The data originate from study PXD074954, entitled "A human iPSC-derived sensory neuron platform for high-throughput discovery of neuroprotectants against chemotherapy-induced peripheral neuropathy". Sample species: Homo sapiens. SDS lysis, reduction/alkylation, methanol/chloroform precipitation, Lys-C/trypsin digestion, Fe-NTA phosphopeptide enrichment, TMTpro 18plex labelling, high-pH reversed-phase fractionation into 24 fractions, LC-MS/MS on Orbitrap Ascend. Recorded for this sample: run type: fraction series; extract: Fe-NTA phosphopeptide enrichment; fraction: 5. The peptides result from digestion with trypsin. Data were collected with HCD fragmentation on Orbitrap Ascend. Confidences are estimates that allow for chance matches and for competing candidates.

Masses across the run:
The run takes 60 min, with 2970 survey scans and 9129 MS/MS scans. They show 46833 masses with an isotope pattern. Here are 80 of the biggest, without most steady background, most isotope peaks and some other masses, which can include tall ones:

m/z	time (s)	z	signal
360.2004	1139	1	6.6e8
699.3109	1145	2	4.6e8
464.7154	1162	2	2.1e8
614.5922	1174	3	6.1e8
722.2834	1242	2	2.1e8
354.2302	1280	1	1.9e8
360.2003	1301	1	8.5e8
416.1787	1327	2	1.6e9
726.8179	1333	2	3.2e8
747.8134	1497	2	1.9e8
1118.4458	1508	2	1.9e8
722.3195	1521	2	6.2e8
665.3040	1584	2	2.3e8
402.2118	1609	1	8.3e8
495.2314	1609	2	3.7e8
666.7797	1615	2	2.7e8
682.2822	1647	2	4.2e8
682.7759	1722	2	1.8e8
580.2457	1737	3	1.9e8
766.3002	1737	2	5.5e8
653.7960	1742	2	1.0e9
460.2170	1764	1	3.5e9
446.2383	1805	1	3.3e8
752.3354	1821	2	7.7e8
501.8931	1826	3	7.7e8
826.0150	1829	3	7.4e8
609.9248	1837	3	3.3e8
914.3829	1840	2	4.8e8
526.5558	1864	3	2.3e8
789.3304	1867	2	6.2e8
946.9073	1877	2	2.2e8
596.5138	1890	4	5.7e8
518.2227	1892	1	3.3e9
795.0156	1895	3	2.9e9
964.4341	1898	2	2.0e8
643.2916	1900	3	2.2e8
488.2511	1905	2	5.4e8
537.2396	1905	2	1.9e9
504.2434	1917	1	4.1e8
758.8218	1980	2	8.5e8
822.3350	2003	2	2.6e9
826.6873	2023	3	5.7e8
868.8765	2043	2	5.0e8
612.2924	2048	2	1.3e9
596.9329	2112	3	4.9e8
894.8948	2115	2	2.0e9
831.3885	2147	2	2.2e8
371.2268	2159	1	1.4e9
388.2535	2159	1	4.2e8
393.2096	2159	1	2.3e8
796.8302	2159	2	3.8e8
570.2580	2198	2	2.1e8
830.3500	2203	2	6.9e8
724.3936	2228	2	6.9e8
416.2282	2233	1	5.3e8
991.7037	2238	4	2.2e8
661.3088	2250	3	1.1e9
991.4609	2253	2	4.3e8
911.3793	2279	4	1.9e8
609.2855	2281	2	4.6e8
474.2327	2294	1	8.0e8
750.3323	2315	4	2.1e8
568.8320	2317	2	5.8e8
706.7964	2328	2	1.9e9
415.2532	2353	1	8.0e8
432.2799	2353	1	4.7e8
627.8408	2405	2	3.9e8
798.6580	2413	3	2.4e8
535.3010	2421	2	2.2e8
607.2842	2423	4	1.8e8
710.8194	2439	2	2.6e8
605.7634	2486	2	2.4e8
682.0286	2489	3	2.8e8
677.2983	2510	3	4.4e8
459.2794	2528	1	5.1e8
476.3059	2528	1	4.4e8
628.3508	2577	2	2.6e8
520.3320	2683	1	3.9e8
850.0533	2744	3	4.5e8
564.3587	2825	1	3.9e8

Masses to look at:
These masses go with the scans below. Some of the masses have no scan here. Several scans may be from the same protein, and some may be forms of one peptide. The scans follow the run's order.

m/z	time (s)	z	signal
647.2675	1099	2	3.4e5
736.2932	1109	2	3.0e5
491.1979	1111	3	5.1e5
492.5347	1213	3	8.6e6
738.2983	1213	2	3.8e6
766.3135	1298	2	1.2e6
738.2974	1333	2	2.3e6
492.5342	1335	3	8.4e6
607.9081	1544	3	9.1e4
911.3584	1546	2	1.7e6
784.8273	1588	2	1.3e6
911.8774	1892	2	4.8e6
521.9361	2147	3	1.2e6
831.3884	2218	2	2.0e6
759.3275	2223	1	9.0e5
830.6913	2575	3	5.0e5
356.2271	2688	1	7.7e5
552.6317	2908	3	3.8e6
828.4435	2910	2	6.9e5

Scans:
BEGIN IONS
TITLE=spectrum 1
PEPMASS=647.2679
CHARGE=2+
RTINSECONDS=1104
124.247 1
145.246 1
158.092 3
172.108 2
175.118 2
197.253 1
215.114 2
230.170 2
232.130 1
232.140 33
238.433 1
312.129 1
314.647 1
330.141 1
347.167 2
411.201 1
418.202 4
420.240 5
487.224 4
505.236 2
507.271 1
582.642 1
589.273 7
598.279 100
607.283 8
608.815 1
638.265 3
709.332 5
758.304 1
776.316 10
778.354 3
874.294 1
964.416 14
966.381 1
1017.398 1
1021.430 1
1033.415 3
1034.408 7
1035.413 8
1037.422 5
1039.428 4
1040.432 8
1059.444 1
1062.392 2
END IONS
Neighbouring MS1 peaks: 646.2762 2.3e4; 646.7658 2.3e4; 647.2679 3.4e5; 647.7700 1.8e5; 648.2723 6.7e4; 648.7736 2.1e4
Interpreted peaks: y1 +R (175.118) | y2 +G (232.140) | y3 +D (347.167) | y4 +A (418.202) | y8 (874.294) | b1 +[TMTpro]-D (420.240) | b2 +S (507.271) | b4 +SD (709.332) | b7 +S[Phospho]AD (1062.392) | y1-NH3 (158.092) | y2-NH3 (215.114) | y3-NH3 (330.141) | y5-H3PO4 (487.224) | y8-H3PO4 (776.316) | b5-H3PO4 (778.354) | b7-H3PO4 (964.416) | b8-H3PO4 (1021.430) | precursor-H3PO4++ (598.279) | precursor-H2O++ (638.265)
Ranking:
- [TMTpro]-DSSDS[Phospho]ADGR 90%
- [TMTpro]-DSS[Phospho]DSADGR 10%

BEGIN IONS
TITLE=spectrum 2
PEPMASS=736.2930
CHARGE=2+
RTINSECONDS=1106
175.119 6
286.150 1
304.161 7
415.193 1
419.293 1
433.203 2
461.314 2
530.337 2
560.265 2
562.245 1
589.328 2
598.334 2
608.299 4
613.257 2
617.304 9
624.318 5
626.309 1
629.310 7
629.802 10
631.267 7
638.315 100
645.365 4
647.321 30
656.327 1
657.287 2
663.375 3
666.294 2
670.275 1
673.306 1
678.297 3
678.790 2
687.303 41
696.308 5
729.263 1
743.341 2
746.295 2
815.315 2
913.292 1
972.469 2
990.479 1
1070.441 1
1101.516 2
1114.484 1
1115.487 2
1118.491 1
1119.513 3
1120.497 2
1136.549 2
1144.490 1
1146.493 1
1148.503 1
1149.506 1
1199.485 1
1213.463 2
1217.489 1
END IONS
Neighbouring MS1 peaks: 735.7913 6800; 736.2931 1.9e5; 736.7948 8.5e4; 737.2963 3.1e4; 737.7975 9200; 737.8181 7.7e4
Interpreted peaks: y1 +R (175.119) | y2 +E (304.161) | y3 +E (433.203) | y4 +E (562.245) | b1 +[TMTpro]-R (461.314) | b3 +S[Phospho]D (743.341) | y2-H2O (286.150) | y3-H2O (415.193) | y5-H3PO4 (631.267) | y6-H3PO4 (746.295) | y7-H3PO4 (913.292) | b2-H3PO4 (530.337) | b3-H3PO4 (645.365) | b6-H3PO4 (1070.441) | b7-H3PO4 (1199.485) | precursor-H3PO4++ (687.303)
Ranking:
- [TMTpro]-RS[Phospho]DS[Phospho]EEER 99%

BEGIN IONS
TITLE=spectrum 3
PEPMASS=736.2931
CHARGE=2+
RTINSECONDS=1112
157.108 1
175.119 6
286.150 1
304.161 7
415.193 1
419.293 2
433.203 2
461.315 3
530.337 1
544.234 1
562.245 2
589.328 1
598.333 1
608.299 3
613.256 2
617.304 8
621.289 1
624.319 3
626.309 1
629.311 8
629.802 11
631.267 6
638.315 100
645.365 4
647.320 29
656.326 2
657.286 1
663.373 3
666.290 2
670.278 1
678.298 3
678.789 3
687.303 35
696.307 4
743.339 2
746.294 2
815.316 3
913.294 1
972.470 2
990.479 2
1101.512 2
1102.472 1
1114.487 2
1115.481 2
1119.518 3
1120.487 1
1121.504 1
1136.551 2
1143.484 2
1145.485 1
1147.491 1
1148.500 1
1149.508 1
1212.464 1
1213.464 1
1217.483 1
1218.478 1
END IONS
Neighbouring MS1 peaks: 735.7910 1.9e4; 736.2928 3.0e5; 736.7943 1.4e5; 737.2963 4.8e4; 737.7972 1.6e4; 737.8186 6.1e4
Same precursor as scan 2 and at about the same time. Recurring here: that scan's b1, b3, y1, y2, y3 and y4.
Interpreted peaks: y1 +R (175.119) | y2 +E (304.161) | y3 +E (433.203) | y4 +E (562.245) | b1 +[TMTpro]-R (461.315) | b3 +S[Phospho]D (743.339) | y1-H2O (157.108) | y2-H2O (286.150) | y3-H2O (415.193) | y4-H2O (544.234) | y5-H3PO4 (631.267) | y6-H3PO4 (746.294) | y7-H3PO4 (913.294) | b2-H3PO4 (530.337) | b3-H3PO4 (645.365) | precursor-H3PO4++ (687.303)
Ranking:
- [TMTpro]-RS[Phospho]DS[Phospho]EEER 99%

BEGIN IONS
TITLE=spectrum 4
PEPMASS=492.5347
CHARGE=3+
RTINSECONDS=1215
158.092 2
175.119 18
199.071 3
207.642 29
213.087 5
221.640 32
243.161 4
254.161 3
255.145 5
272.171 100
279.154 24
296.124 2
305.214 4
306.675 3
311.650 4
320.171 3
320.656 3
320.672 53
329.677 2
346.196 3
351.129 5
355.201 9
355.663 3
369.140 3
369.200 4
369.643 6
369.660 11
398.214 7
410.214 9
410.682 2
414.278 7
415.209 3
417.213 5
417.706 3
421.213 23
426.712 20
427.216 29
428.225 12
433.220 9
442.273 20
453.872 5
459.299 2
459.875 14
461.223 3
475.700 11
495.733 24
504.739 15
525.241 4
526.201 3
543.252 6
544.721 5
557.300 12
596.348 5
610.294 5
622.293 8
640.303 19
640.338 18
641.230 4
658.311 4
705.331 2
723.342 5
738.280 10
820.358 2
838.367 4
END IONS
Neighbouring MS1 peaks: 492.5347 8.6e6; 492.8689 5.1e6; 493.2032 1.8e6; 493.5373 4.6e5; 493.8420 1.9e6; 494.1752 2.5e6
Interpreted peaks: y1 +R (175.119) | y2 +P (272.171) | y4 +SS[Phospho] (526.201) | y5 +D (641.230) | y6 +P (738.280) | y6++ (369.643) | b1 +[TMTpro]-H (442.273) | b1++ (221.640) | b2 +D (557.300) | b2++ (279.154) | b3++ +T[Phospho] (369.660) | b5++ +PD (475.700) | y1-NH3 (158.092) | y2-H2O (254.161) | y2-NH3 (255.145) | y4-H3PO4 (428.225) | y5-H3PO4 (543.252) | y6-H3PO4 (640.303) | y6-H3PO4++ (320.656) | b3-H3PO4 (640.338) | b3-H3PO4++ (320.672) | b4-H3PO4++ (369.200) | b5-H3PO4++ (426.712) | a1 (414.278) | precursor-H3PO4+++ (459.875) | internal-PD (213.087) | intact tag (305.214)
Ranking:
- [TMTpro]-HDT[Phospho]PDSS[Phospho]PR 95%

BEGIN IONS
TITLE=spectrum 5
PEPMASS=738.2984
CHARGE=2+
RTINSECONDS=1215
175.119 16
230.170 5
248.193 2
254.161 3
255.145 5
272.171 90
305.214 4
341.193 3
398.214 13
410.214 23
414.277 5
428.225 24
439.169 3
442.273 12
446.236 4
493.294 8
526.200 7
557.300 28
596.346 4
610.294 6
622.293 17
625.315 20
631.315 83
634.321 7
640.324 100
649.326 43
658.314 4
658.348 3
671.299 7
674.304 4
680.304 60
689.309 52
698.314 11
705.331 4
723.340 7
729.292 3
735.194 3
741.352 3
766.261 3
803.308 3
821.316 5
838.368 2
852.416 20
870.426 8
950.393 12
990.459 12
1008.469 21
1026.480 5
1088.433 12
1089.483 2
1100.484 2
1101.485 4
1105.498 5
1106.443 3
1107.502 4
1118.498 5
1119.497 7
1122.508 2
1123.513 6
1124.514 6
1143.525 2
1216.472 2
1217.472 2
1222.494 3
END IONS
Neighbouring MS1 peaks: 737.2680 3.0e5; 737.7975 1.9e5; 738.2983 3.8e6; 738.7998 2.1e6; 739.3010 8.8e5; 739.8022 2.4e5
Same neutral mass as scan 4, in a different charge state and at about the same time. Shared peaks include that scan's b1, b2, y1, y2 and y4.
Interpreted peaks: y1 +R (175.119) | y2 +P (272.171) | y3 +S[Phospho] (439.169) | y4 +S (526.200) | b1 +[TMTpro]-H (442.273) | b2 +D (557.300) | b5 +T[Phospho]PD (950.393) | y2-H2O (254.161) | y2-NH3 (255.145) | y3-H3PO4 (341.193) | y4-H3PO4 (428.225) | y7-H3PO4 (821.316) | b5-H3PO4 (852.416) | b7-H3PO4 (1106.443) | a1 (414.277) | precursor-H3PO4++ (689.309) | precursor-H2O++ (729.292) | intact tag (305.214)
Ranking:
- [TMTpro]-HDT[Phospho]PDSS[Phospho]PR 99%

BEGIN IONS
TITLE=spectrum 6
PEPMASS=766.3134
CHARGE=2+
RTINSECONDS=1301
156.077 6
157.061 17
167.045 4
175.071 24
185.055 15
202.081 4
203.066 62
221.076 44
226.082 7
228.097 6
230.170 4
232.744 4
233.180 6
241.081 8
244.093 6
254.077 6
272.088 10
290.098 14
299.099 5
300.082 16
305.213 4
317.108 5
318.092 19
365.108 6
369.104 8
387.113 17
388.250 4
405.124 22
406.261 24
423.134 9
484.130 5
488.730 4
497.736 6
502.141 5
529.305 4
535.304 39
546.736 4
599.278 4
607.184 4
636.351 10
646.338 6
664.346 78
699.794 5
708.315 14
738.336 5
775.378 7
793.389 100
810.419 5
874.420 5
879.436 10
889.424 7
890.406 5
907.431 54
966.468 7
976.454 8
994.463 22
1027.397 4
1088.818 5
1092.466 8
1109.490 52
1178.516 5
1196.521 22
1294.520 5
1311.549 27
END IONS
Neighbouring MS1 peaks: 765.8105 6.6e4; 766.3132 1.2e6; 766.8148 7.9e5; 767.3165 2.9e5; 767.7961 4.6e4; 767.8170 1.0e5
Interpreted peaks: y2 +SD (221.076) | y4 +SD (423.134) | b1 +[TMTpro]-T (406.261) | b2 +E (535.304) | b3 +E (664.346) | b4 +E (793.389) | b5 +N (907.431) | b6 +S (994.463) | b7 +D (1109.490) | b8 +S (1196.521) | b9 +D (1311.549) | y2-H2O (203.066) | y3-H2O (318.092) | y4-H2O (405.124) | y6-H2O (607.184) | b3-H2O (646.338) | b4-H2O (775.378) | b5-H2O (889.424) | b5-NH3 (890.406) | b6-H2O (976.454) | b7-NH3 (1092.466) | b8-H2O (1178.516) | b9-NH3 (1294.520) | a3 (636.351) | a5 (879.436) | a6 (966.468) | internal-NS (202.081) | internal-EN-H2O (226.082) | internal-EN (244.093) | internal-SDS-H2O (272.088) | internal-SDS (290.098) | internal-NSD-H2O (299.099) | internal-NSD (317.108) | intact tag (305.213)
Ranking:
- [TMTpro]-TEEENSDSDSD 99%

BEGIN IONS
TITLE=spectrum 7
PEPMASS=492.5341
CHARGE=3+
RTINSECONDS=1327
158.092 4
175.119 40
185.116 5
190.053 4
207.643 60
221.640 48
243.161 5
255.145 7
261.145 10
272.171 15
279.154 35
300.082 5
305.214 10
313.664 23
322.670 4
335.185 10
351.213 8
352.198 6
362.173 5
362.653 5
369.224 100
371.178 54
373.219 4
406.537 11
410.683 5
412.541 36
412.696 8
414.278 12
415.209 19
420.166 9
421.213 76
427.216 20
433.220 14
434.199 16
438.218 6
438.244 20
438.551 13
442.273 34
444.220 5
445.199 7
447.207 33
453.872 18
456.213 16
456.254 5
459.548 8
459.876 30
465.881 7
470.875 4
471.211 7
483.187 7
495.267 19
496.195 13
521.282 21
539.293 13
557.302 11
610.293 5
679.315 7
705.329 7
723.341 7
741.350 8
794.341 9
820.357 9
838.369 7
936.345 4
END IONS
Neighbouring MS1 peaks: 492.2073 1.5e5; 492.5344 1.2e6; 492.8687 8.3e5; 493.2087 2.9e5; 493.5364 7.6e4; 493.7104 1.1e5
Interpreted peaks: y1 +R (175.119) | y2 +P (272.171) | y3 +P (369.224) | y3++ (185.116) | b1 +[TMTpro]-H (442.273) | b1++ (221.640) | b2 +D (557.302) | b2++ (279.154) | b3++ +S[Phospho] (362.653) | b4++ +D (420.166) | y1-NH3 (158.092) | y2-NH3 (255.145) | y3-H2O (351.213) | y3-NH3 (352.198) | y4-H3PO4 (438.244) | y8-H3PO4 (936.345) | b2-H2O (539.293) | b3-H3PO4++ (313.664) | b4-H3PO4 (741.350) | b4-H3PO4++ (371.178) | a1 (414.278) | precursor-H3PO4+++ (459.876) | intact tag (305.214)
Ranking:
- [TMTpro]-HDS[Phospho]DTS[Phospho]PPR 85%
- [TMTpro]-HDS[Phospho]DT[Phospho]SPPR 15%

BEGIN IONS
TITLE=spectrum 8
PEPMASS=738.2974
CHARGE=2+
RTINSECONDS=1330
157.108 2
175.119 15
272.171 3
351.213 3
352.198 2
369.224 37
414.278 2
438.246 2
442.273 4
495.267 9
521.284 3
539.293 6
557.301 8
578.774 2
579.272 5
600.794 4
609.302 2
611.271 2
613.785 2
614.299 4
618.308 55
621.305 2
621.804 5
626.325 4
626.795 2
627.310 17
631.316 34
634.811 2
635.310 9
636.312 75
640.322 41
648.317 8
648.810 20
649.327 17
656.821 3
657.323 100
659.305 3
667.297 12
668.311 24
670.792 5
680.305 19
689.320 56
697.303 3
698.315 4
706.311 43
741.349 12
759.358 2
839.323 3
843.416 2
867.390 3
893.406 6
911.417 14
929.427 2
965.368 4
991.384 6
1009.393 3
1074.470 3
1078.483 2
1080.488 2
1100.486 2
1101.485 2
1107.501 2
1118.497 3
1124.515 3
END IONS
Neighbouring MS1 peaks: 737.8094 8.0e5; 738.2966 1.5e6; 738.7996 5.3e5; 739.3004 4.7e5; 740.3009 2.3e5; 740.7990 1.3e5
Same neutral mass as scan 7, in a different charge state and at about the same time. Shared peaks include scan 7's b1, b2, y1, y2 and y3.
Interpreted peaks: y1 +R (175.119) | y2 +P (272.171) | y3 +P (369.224) | b1 +[TMTpro]-H (442.273) | b2 +D (557.301) | b4 +S[Phospho]D (839.323) | y1-H2O (157.108) | y3-H2O (351.213) | y3-NH3 (352.198) | y4-H3PO4 (438.246) | b2-H2O (539.293) | b3-H3PO4 (626.325) | b4-H3PO4 (741.349) | b6-H3PO4 (1009.393) | a1 (414.278)
Ranking:
- [TMTpro]-HDS[Phospho]DTS[Phospho]PPR 95%

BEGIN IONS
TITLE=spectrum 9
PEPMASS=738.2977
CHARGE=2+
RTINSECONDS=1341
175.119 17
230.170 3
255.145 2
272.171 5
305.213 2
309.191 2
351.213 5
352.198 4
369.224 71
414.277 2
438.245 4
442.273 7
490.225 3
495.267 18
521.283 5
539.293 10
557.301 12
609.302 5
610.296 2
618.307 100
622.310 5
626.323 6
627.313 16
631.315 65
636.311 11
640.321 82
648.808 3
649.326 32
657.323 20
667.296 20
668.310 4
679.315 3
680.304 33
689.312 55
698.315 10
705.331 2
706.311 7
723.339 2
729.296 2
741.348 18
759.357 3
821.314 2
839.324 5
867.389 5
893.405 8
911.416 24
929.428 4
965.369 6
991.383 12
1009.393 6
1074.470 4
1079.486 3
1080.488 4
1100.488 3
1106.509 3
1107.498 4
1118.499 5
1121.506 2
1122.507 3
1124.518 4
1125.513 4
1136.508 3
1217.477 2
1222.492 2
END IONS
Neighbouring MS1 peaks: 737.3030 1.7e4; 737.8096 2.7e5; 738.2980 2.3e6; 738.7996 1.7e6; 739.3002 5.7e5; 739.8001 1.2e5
Same neutral mass as scan 7, at another charge and at about the same time. Recurring here: that scan's b1, b2, y1, y2 and y3.
Interpreted peaks: y1 +R (175.119) | y2 +P (272.171) | y3 +P (369.224) | b1 +[TMTpro]-H (442.273) | b2 +D (557.301) | b4 +S[Phospho]D (839.324) | y2-NH3 (255.145) | y3-H2O (351.213) | y3-NH3 (352.198) | y4-H3PO4 (438.245) | b2-H2O (539.293) | b3-H3PO4 (626.323) | b4-H3PO4 (741.348) | b4-H2O (821.314) | b6-H3PO4 (1009.393) | a1 (414.277) | precursor-H3PO4++ (689.312) | precursor-H2O++ (729.296) | intact tag (305.213)
Ranking:
- [TMTpro]-HDS[Phospho]DTS[Phospho]PPR 98%

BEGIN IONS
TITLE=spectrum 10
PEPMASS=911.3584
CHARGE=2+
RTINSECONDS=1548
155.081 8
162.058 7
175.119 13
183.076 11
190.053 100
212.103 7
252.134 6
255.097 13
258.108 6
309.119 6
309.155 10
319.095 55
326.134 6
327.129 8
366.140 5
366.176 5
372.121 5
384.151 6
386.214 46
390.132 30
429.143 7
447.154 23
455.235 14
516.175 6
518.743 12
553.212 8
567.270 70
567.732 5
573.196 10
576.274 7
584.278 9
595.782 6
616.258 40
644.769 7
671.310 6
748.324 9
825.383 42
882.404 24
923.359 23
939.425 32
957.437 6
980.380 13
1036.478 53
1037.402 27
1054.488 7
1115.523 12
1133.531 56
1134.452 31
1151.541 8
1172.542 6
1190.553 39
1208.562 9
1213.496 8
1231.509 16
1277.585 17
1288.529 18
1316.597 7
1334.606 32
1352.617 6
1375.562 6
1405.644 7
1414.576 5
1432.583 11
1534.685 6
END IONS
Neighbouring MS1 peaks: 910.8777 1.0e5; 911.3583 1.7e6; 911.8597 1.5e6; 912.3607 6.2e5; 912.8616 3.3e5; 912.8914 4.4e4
Interpreted peaks: y1 +R (175.119) | y3 +PN (386.214) | y4 +S[Phospho] (553.212) | y8 (923.359) | y9 +G (980.380) | y10 +G (1037.402) | y11 +P (1134.452) | y11++ (567.732) | y12 +P (1231.509) | y12++ (616.258) | y13 +G (1288.529) | y13++ (644.769) | y14 +S (1375.562) | y15 +G (1432.583) | b1 +[Acetyl]-M[Oxidation] (190.053) | b2 +E (319.095) | b3 +A (390.132) | b4 +G (447.154) | y4-H3PO4 (455.235) | y5-H3PO4 (584.278) | y6-H3PO4 (671.310) | y8-H3PO4 (825.383) | y9-H3PO4 (882.404) | y10-H3PO4 (939.425) | y11-H3PO4 (1036.478) | y11-H3PO4++ (518.743) | y12-H3PO4 (1133.531) | y12-H2O (1213.496) | y12-H3PO4++ (567.270) | y13-H3PO4 (1190.553) | y13-H3PO4++ (595.782) | y14-H3PO4 (1277.585) | y15-H3PO4 (1334.606) | y15-H2O (1414.576) | y16-H3PO4 (1405.644) | y17-H3PO4 (1534.685) | b2-CH4SO (255.097) | b3-CH4SO (326.134) | b3-H2O (372.121) | b4-H2O (429.143) | b5-H2O (516.175) | b6-H2O (573.196) | a1 (162.058) | internal-GP (155.081) | internal-PN (212.103) | internal-GPP (252.134) | internal-EAG (258.108) | internal-GPPG (309.155) | internal-PGGPG (366.176)
Ranking:
- [Acetyl]-M[Oxidation]EAGSGPPGGPGSES[Phospho]PNR 99%

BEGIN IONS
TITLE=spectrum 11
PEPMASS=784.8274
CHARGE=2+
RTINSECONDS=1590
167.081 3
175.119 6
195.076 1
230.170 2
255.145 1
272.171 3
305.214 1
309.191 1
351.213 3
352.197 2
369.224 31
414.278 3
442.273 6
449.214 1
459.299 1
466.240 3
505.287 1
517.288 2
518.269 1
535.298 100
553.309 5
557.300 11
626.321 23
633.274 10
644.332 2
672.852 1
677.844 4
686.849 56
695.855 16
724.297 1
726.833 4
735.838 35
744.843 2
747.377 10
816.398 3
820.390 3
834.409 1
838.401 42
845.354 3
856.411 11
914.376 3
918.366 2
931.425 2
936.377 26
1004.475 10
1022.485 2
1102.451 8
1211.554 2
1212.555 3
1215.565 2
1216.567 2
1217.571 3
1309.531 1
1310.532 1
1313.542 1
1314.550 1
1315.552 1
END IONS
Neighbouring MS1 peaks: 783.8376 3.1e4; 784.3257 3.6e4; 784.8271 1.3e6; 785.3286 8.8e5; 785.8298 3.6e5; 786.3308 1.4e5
Interpreted peaks: y1 +R (175.119) | y2 +P (272.171) | y3 +P (369.224) | y5 +PS[Phospho] (633.274) | y7 +PD (845.354) | b1 +[TMTpro]-H (442.273) | b2 +D (557.300) | b3 +S[Phospho] (724.297) | b5 +PD (936.377) | y2-NH3 (255.145) | y3-H2O (351.213) | y3-NH3 (352.197) | y5-H3PO4 (535.298) | y7-H3PO4 (747.377) | y8-H3PO4 (914.376) | b3-H3PO4 (626.321) | b5-H3PO4 (838.401) | b5-H2O (918.366) | b7-H3PO4 (1102.451) | a1 (414.278) | precursor-H3PO4++ (735.838) | intact tag (305.214)
Ranking:
- [TMTpro]-HDS[Phospho]PDPS[Phospho]PPR 99%

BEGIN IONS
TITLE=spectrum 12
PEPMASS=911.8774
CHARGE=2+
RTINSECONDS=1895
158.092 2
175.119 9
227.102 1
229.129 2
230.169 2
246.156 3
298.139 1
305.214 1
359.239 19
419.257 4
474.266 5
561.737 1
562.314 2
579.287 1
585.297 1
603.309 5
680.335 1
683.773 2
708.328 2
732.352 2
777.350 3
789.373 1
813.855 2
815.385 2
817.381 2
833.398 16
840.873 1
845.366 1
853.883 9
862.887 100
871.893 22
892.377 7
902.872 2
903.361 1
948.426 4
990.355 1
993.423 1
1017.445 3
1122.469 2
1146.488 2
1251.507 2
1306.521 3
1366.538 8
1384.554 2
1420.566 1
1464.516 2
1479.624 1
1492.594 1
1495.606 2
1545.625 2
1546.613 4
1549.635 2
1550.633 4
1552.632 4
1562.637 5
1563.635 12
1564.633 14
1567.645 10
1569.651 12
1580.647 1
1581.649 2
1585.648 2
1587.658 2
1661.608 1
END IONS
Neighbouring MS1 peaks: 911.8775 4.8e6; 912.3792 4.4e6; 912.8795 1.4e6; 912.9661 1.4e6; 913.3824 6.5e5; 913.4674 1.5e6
Interpreted peaks: y1 +R (175.119) | y2 +A (246.156) | y3 +I (359.239) | y4 +D (474.266) | y5 +E (603.309) | y6 +E (732.352) | y7 +T (833.398) | y8 +D (948.426) | b1 +[TMTpro]-N (419.257) | b2 +C[Carbamidomethyl] (579.287) | b3 +E (708.328) | b5 +S[Phospho]D (990.355) | b9 (1464.516) | y1-NH3 (158.092) | y2-NH3 (229.129) | y5-H2O (585.297) | y7-H2O (815.385) | y9-H3PO4 (1017.445) | y10-H3PO4 (1146.488) | y11-H3PO4 (1306.521) | b4-H3PO4 (777.350) | b5-H3PO4 (892.377) | b6-H3PO4 (993.423) | b7-H3PO4 (1122.469) | b8-H3PO4 (1251.507) | b9-H3PO4 (1366.538) | b10-H3PO4 (1479.624) | a3 (680.335) | precursor-H3PO4++ (862.887) | precursor-H2O++ (902.872) | precursor-NH3++ (903.361) | intact tag (305.214)
Ranking:
- [TMTpro]-NC[Carbamidomethyl]ES[Phospho]DTEEDIAR 99%

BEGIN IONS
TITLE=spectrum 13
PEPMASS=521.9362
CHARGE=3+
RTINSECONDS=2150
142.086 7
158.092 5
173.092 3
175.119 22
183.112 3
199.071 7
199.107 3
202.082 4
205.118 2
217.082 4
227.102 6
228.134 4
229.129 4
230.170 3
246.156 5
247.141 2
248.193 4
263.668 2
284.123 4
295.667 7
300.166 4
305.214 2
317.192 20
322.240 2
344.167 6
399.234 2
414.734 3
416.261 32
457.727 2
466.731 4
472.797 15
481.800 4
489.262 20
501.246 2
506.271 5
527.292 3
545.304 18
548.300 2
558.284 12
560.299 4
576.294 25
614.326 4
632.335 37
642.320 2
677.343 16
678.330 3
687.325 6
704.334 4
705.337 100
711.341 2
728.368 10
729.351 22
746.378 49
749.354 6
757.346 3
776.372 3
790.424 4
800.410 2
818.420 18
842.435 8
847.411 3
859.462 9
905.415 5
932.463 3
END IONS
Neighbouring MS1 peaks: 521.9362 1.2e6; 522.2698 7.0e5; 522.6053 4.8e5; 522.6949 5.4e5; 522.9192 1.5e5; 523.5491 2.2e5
Interpreted peaks: y1 +R (175.119) | y2 +A (246.156) | y3 +A (317.192) | y4 +V (416.261) | y5 +E (545.304) | y6 +S (632.335) | y7 +N (746.378) | y8 +L (859.462) | b2 +[TMTpro]-S[Dehydrated]D (489.262) | b3 +S (576.294) | b4 +E (705.337) | b5 +L (818.420) | b6 +N (932.463) | y1-NH3 (158.092) | y2-NH3 (229.129) | y3-NH3 (300.166) | y4-NH3 (399.234) | y5-H2O (527.292) | y6-H2O (614.326) | y7-H2O (728.368) | y7-NH3 (729.351) | y8-NH3 (842.435) | b3-H2O (558.284) | b4-H2O (687.325) | b5-H2O (800.410) | a3 (548.300) | a4 (677.343) | a5 (790.424) | internal-SE-H2O (199.071) | internal-NS (202.082) | internal-SE (217.082) | internal-LN (228.134) | intact tag (305.214)
Ranking:
- [TMTpro]-S[Dehydrated]DSELNSEVAAR 70%
- [TMTpro]-SDS[Dehydrated]ELNSEVAAR 20%
- anything else 10%

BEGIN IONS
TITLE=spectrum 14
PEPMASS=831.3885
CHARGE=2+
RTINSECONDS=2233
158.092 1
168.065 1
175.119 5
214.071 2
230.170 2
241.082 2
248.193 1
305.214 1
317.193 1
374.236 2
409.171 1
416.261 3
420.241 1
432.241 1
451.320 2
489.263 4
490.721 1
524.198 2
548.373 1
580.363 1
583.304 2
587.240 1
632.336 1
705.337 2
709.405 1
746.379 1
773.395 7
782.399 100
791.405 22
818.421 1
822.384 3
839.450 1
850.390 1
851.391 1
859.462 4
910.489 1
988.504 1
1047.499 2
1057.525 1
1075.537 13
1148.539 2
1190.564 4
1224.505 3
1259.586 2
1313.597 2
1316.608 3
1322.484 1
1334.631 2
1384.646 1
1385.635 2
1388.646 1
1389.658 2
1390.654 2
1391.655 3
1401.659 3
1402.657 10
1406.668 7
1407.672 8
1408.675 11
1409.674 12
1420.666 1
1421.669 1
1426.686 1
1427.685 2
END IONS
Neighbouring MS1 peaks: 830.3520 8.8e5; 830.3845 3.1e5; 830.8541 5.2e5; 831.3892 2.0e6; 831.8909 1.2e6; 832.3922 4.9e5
Interpreted peaks: y1 +R (175.119) | y3 +AA (317.193) | y4 +V (416.261) | y6 +SE (632.336) | y7 +N (746.379) | y8 +L (859.462) | y9 +E (988.504) | y10 +S (1075.537) | y11 +D (1190.564) | b2 +[TMTpro]-S[Phospho]D (587.240) | y1-NH3 (158.092) | y10-H2O (1057.525) | b2-H3PO4 (489.263) | b4-H3PO4 (705.337) | b5-H3PO4 (818.421) | b8-H3PO4 (1148.539) | precursor-H3PO4++ (782.399) | precursor-H2O++ (822.384) | intact tag (305.214)
Ranking:
- [TMTpro]-S[Phospho]DSELNSEVAAR 99%

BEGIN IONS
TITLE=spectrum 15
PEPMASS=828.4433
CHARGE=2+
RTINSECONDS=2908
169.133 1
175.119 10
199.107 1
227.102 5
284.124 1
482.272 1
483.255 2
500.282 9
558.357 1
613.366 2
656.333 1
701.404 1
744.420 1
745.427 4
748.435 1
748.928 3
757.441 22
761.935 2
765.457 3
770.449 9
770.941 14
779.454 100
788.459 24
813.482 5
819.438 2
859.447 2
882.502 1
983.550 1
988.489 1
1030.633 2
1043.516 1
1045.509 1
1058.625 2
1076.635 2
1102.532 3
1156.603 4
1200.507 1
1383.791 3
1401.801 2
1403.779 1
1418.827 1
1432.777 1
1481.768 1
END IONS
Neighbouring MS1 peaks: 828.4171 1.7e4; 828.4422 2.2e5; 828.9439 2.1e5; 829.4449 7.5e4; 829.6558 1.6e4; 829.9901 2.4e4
Interpreted peaks: y1 +R (175.119) | y4 +PVE (500.282) | y5 +I (613.366) | y7 +SI (813.482) | b6 (1043.516) | b7 +I (1156.603) | b10 +PVE (1481.768) | y4-H2O (482.272) | y4-NH3 (483.255) | y8-H3PO4 (882.502) | y9-H3PO4 (983.550) | b4-H3PO4 (745.427) | b7-H3PO4 (1058.625) | b10-H3PO4 (1383.791) | precursor-H3PO4++ (779.454) | precursor-H2O++ (819.438)
Ranking:
- [TMTpro]-NRTS[Phospho]SIIPVER 90%
- [TMTpro]-NRT[Phospho]SSIIPVER 5%

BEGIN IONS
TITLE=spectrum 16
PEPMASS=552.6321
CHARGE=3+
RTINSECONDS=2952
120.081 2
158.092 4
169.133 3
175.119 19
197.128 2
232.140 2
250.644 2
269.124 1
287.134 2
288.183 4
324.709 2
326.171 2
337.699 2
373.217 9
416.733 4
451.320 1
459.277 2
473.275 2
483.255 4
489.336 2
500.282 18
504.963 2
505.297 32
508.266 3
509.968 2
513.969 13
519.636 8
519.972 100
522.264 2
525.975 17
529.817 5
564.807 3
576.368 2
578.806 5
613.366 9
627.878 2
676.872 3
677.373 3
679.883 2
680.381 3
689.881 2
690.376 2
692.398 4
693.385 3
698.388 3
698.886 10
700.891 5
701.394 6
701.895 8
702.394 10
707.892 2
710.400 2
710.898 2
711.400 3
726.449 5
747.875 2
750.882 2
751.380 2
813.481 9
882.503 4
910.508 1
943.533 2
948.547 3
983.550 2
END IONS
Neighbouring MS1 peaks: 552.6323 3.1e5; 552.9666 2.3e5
The same neutral mass as scan 15, in a different charge state. Shared peaks include scan 15's y1, y4, y5 and y7.
Interpreted peaks: y1 +R (175.119) | y4 +PVE (500.282) | y4++ (250.644) | y5 +I (613.366) | y6 +I (726.449) | y7 +S (813.481) | b2++ +[TMTpro]-NR (288.183) | b6++ (522.264) | b7++ +I (578.806) | b9++ +PV (676.872) | y1-NH3 (158.092) | y2-NH3 (287.134) | y4-NH3 (483.255) | y8-H3PO4 (882.503) | y9-H3PO4 (983.550) | b4-H3PO4++ (373.217) | b5-H3PO4++ (416.733) | b6-H3PO4++ (473.275) | b7-H3PO4++ (529.817) | b9-H3PO4++ (627.878) | b10-H3PO4++ (692.398) | precursor-H3PO4+++ (519.972) | internal-PV-CO (169.133) | internal-PV (197.128) | internal-PVE (326.171) | b9++ isotope (677.373)
Ranking:
- [TMTpro]-NRTS[Phospho]SIIPVER 80%
- [TMTpro]-NRT[Phospho]SSIIPVER 15%

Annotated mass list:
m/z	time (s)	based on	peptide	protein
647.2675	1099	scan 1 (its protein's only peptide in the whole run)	[TMTpro]-DSSDS[Phospho]ADGR (site uncertain)	CPSF7 (rests on one peptide)
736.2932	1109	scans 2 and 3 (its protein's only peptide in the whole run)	[TMTpro]-RS[Phospho]DS[Phospho]EEER	CACTIN (rests on one peptide)
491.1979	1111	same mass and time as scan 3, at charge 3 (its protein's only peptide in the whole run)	[TMTpro]-RS[Phospho]DS[Phospho]EEER	CACTIN (rests on one peptide)
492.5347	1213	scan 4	[TMTpro]-HDT[Phospho]PDSS[Phospho]PR	BUD13
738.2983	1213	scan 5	[TMTpro]-HDT[Phospho]PDSS[Phospho]PR	BUD13
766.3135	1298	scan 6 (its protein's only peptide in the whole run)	[TMTpro]-TEEENSDSDSD	CMTM3 (rests on one peptide)
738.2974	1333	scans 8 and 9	[TMTpro]-HDS[Phospho]DTS[Phospho]PPR	BUD13
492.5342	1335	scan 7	[TMTpro]-HDS[Phospho]DTS[Phospho]PPR (site uncertain)	BUD13
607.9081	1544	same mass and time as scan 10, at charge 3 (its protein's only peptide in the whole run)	[Acetyl]-M[Oxidation]EAGSGPPGGPGSES[Phospho]PNR	IQSEC2 (rests on one peptide)
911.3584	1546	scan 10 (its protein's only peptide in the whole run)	[Acetyl]-M[Oxidation]EAGSGPPGGPGSES[Phospho]PNR	IQSEC2 (rests on one peptide)
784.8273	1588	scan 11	[TMTpro]-HDS[Phospho]PDPS[Phospho]PPR	BUD13
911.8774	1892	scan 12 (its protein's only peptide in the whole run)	[TMTpro]-NC[Carbamidomethyl]ES[Phospho]DTEEDIAR	DAPK2 (rests on one peptide)
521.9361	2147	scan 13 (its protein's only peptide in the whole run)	[TMTpro]-S[Dehydrated]DSELNSEVAAR (site uncertain)	CYBRD1 (rests on one peptide)
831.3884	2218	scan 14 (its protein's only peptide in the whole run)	[TMTpro]-S[Phospho]DSELNSEVAAR	CYBRD1 (rests on one peptide)
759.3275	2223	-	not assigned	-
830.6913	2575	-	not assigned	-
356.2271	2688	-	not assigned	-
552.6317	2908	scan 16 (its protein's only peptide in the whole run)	[TMTpro]-NRTS[Phospho]SIIPVER (site uncertain)	PTPRZ1 (rests on one peptide)
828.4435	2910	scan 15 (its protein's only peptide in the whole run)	[TMTpro]-NRTS[Phospho]SIIPVER (site uncertain)	PTPRZ1 (rests on one peptide)

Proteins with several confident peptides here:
- Scans 4, 5, 7, 8, 9 and 11: 3 peptides of BUD13 homolog (BUD13, Q9BRD0). These scans cover residues 121-129, 170-178 and 195-204 of its 619 residues.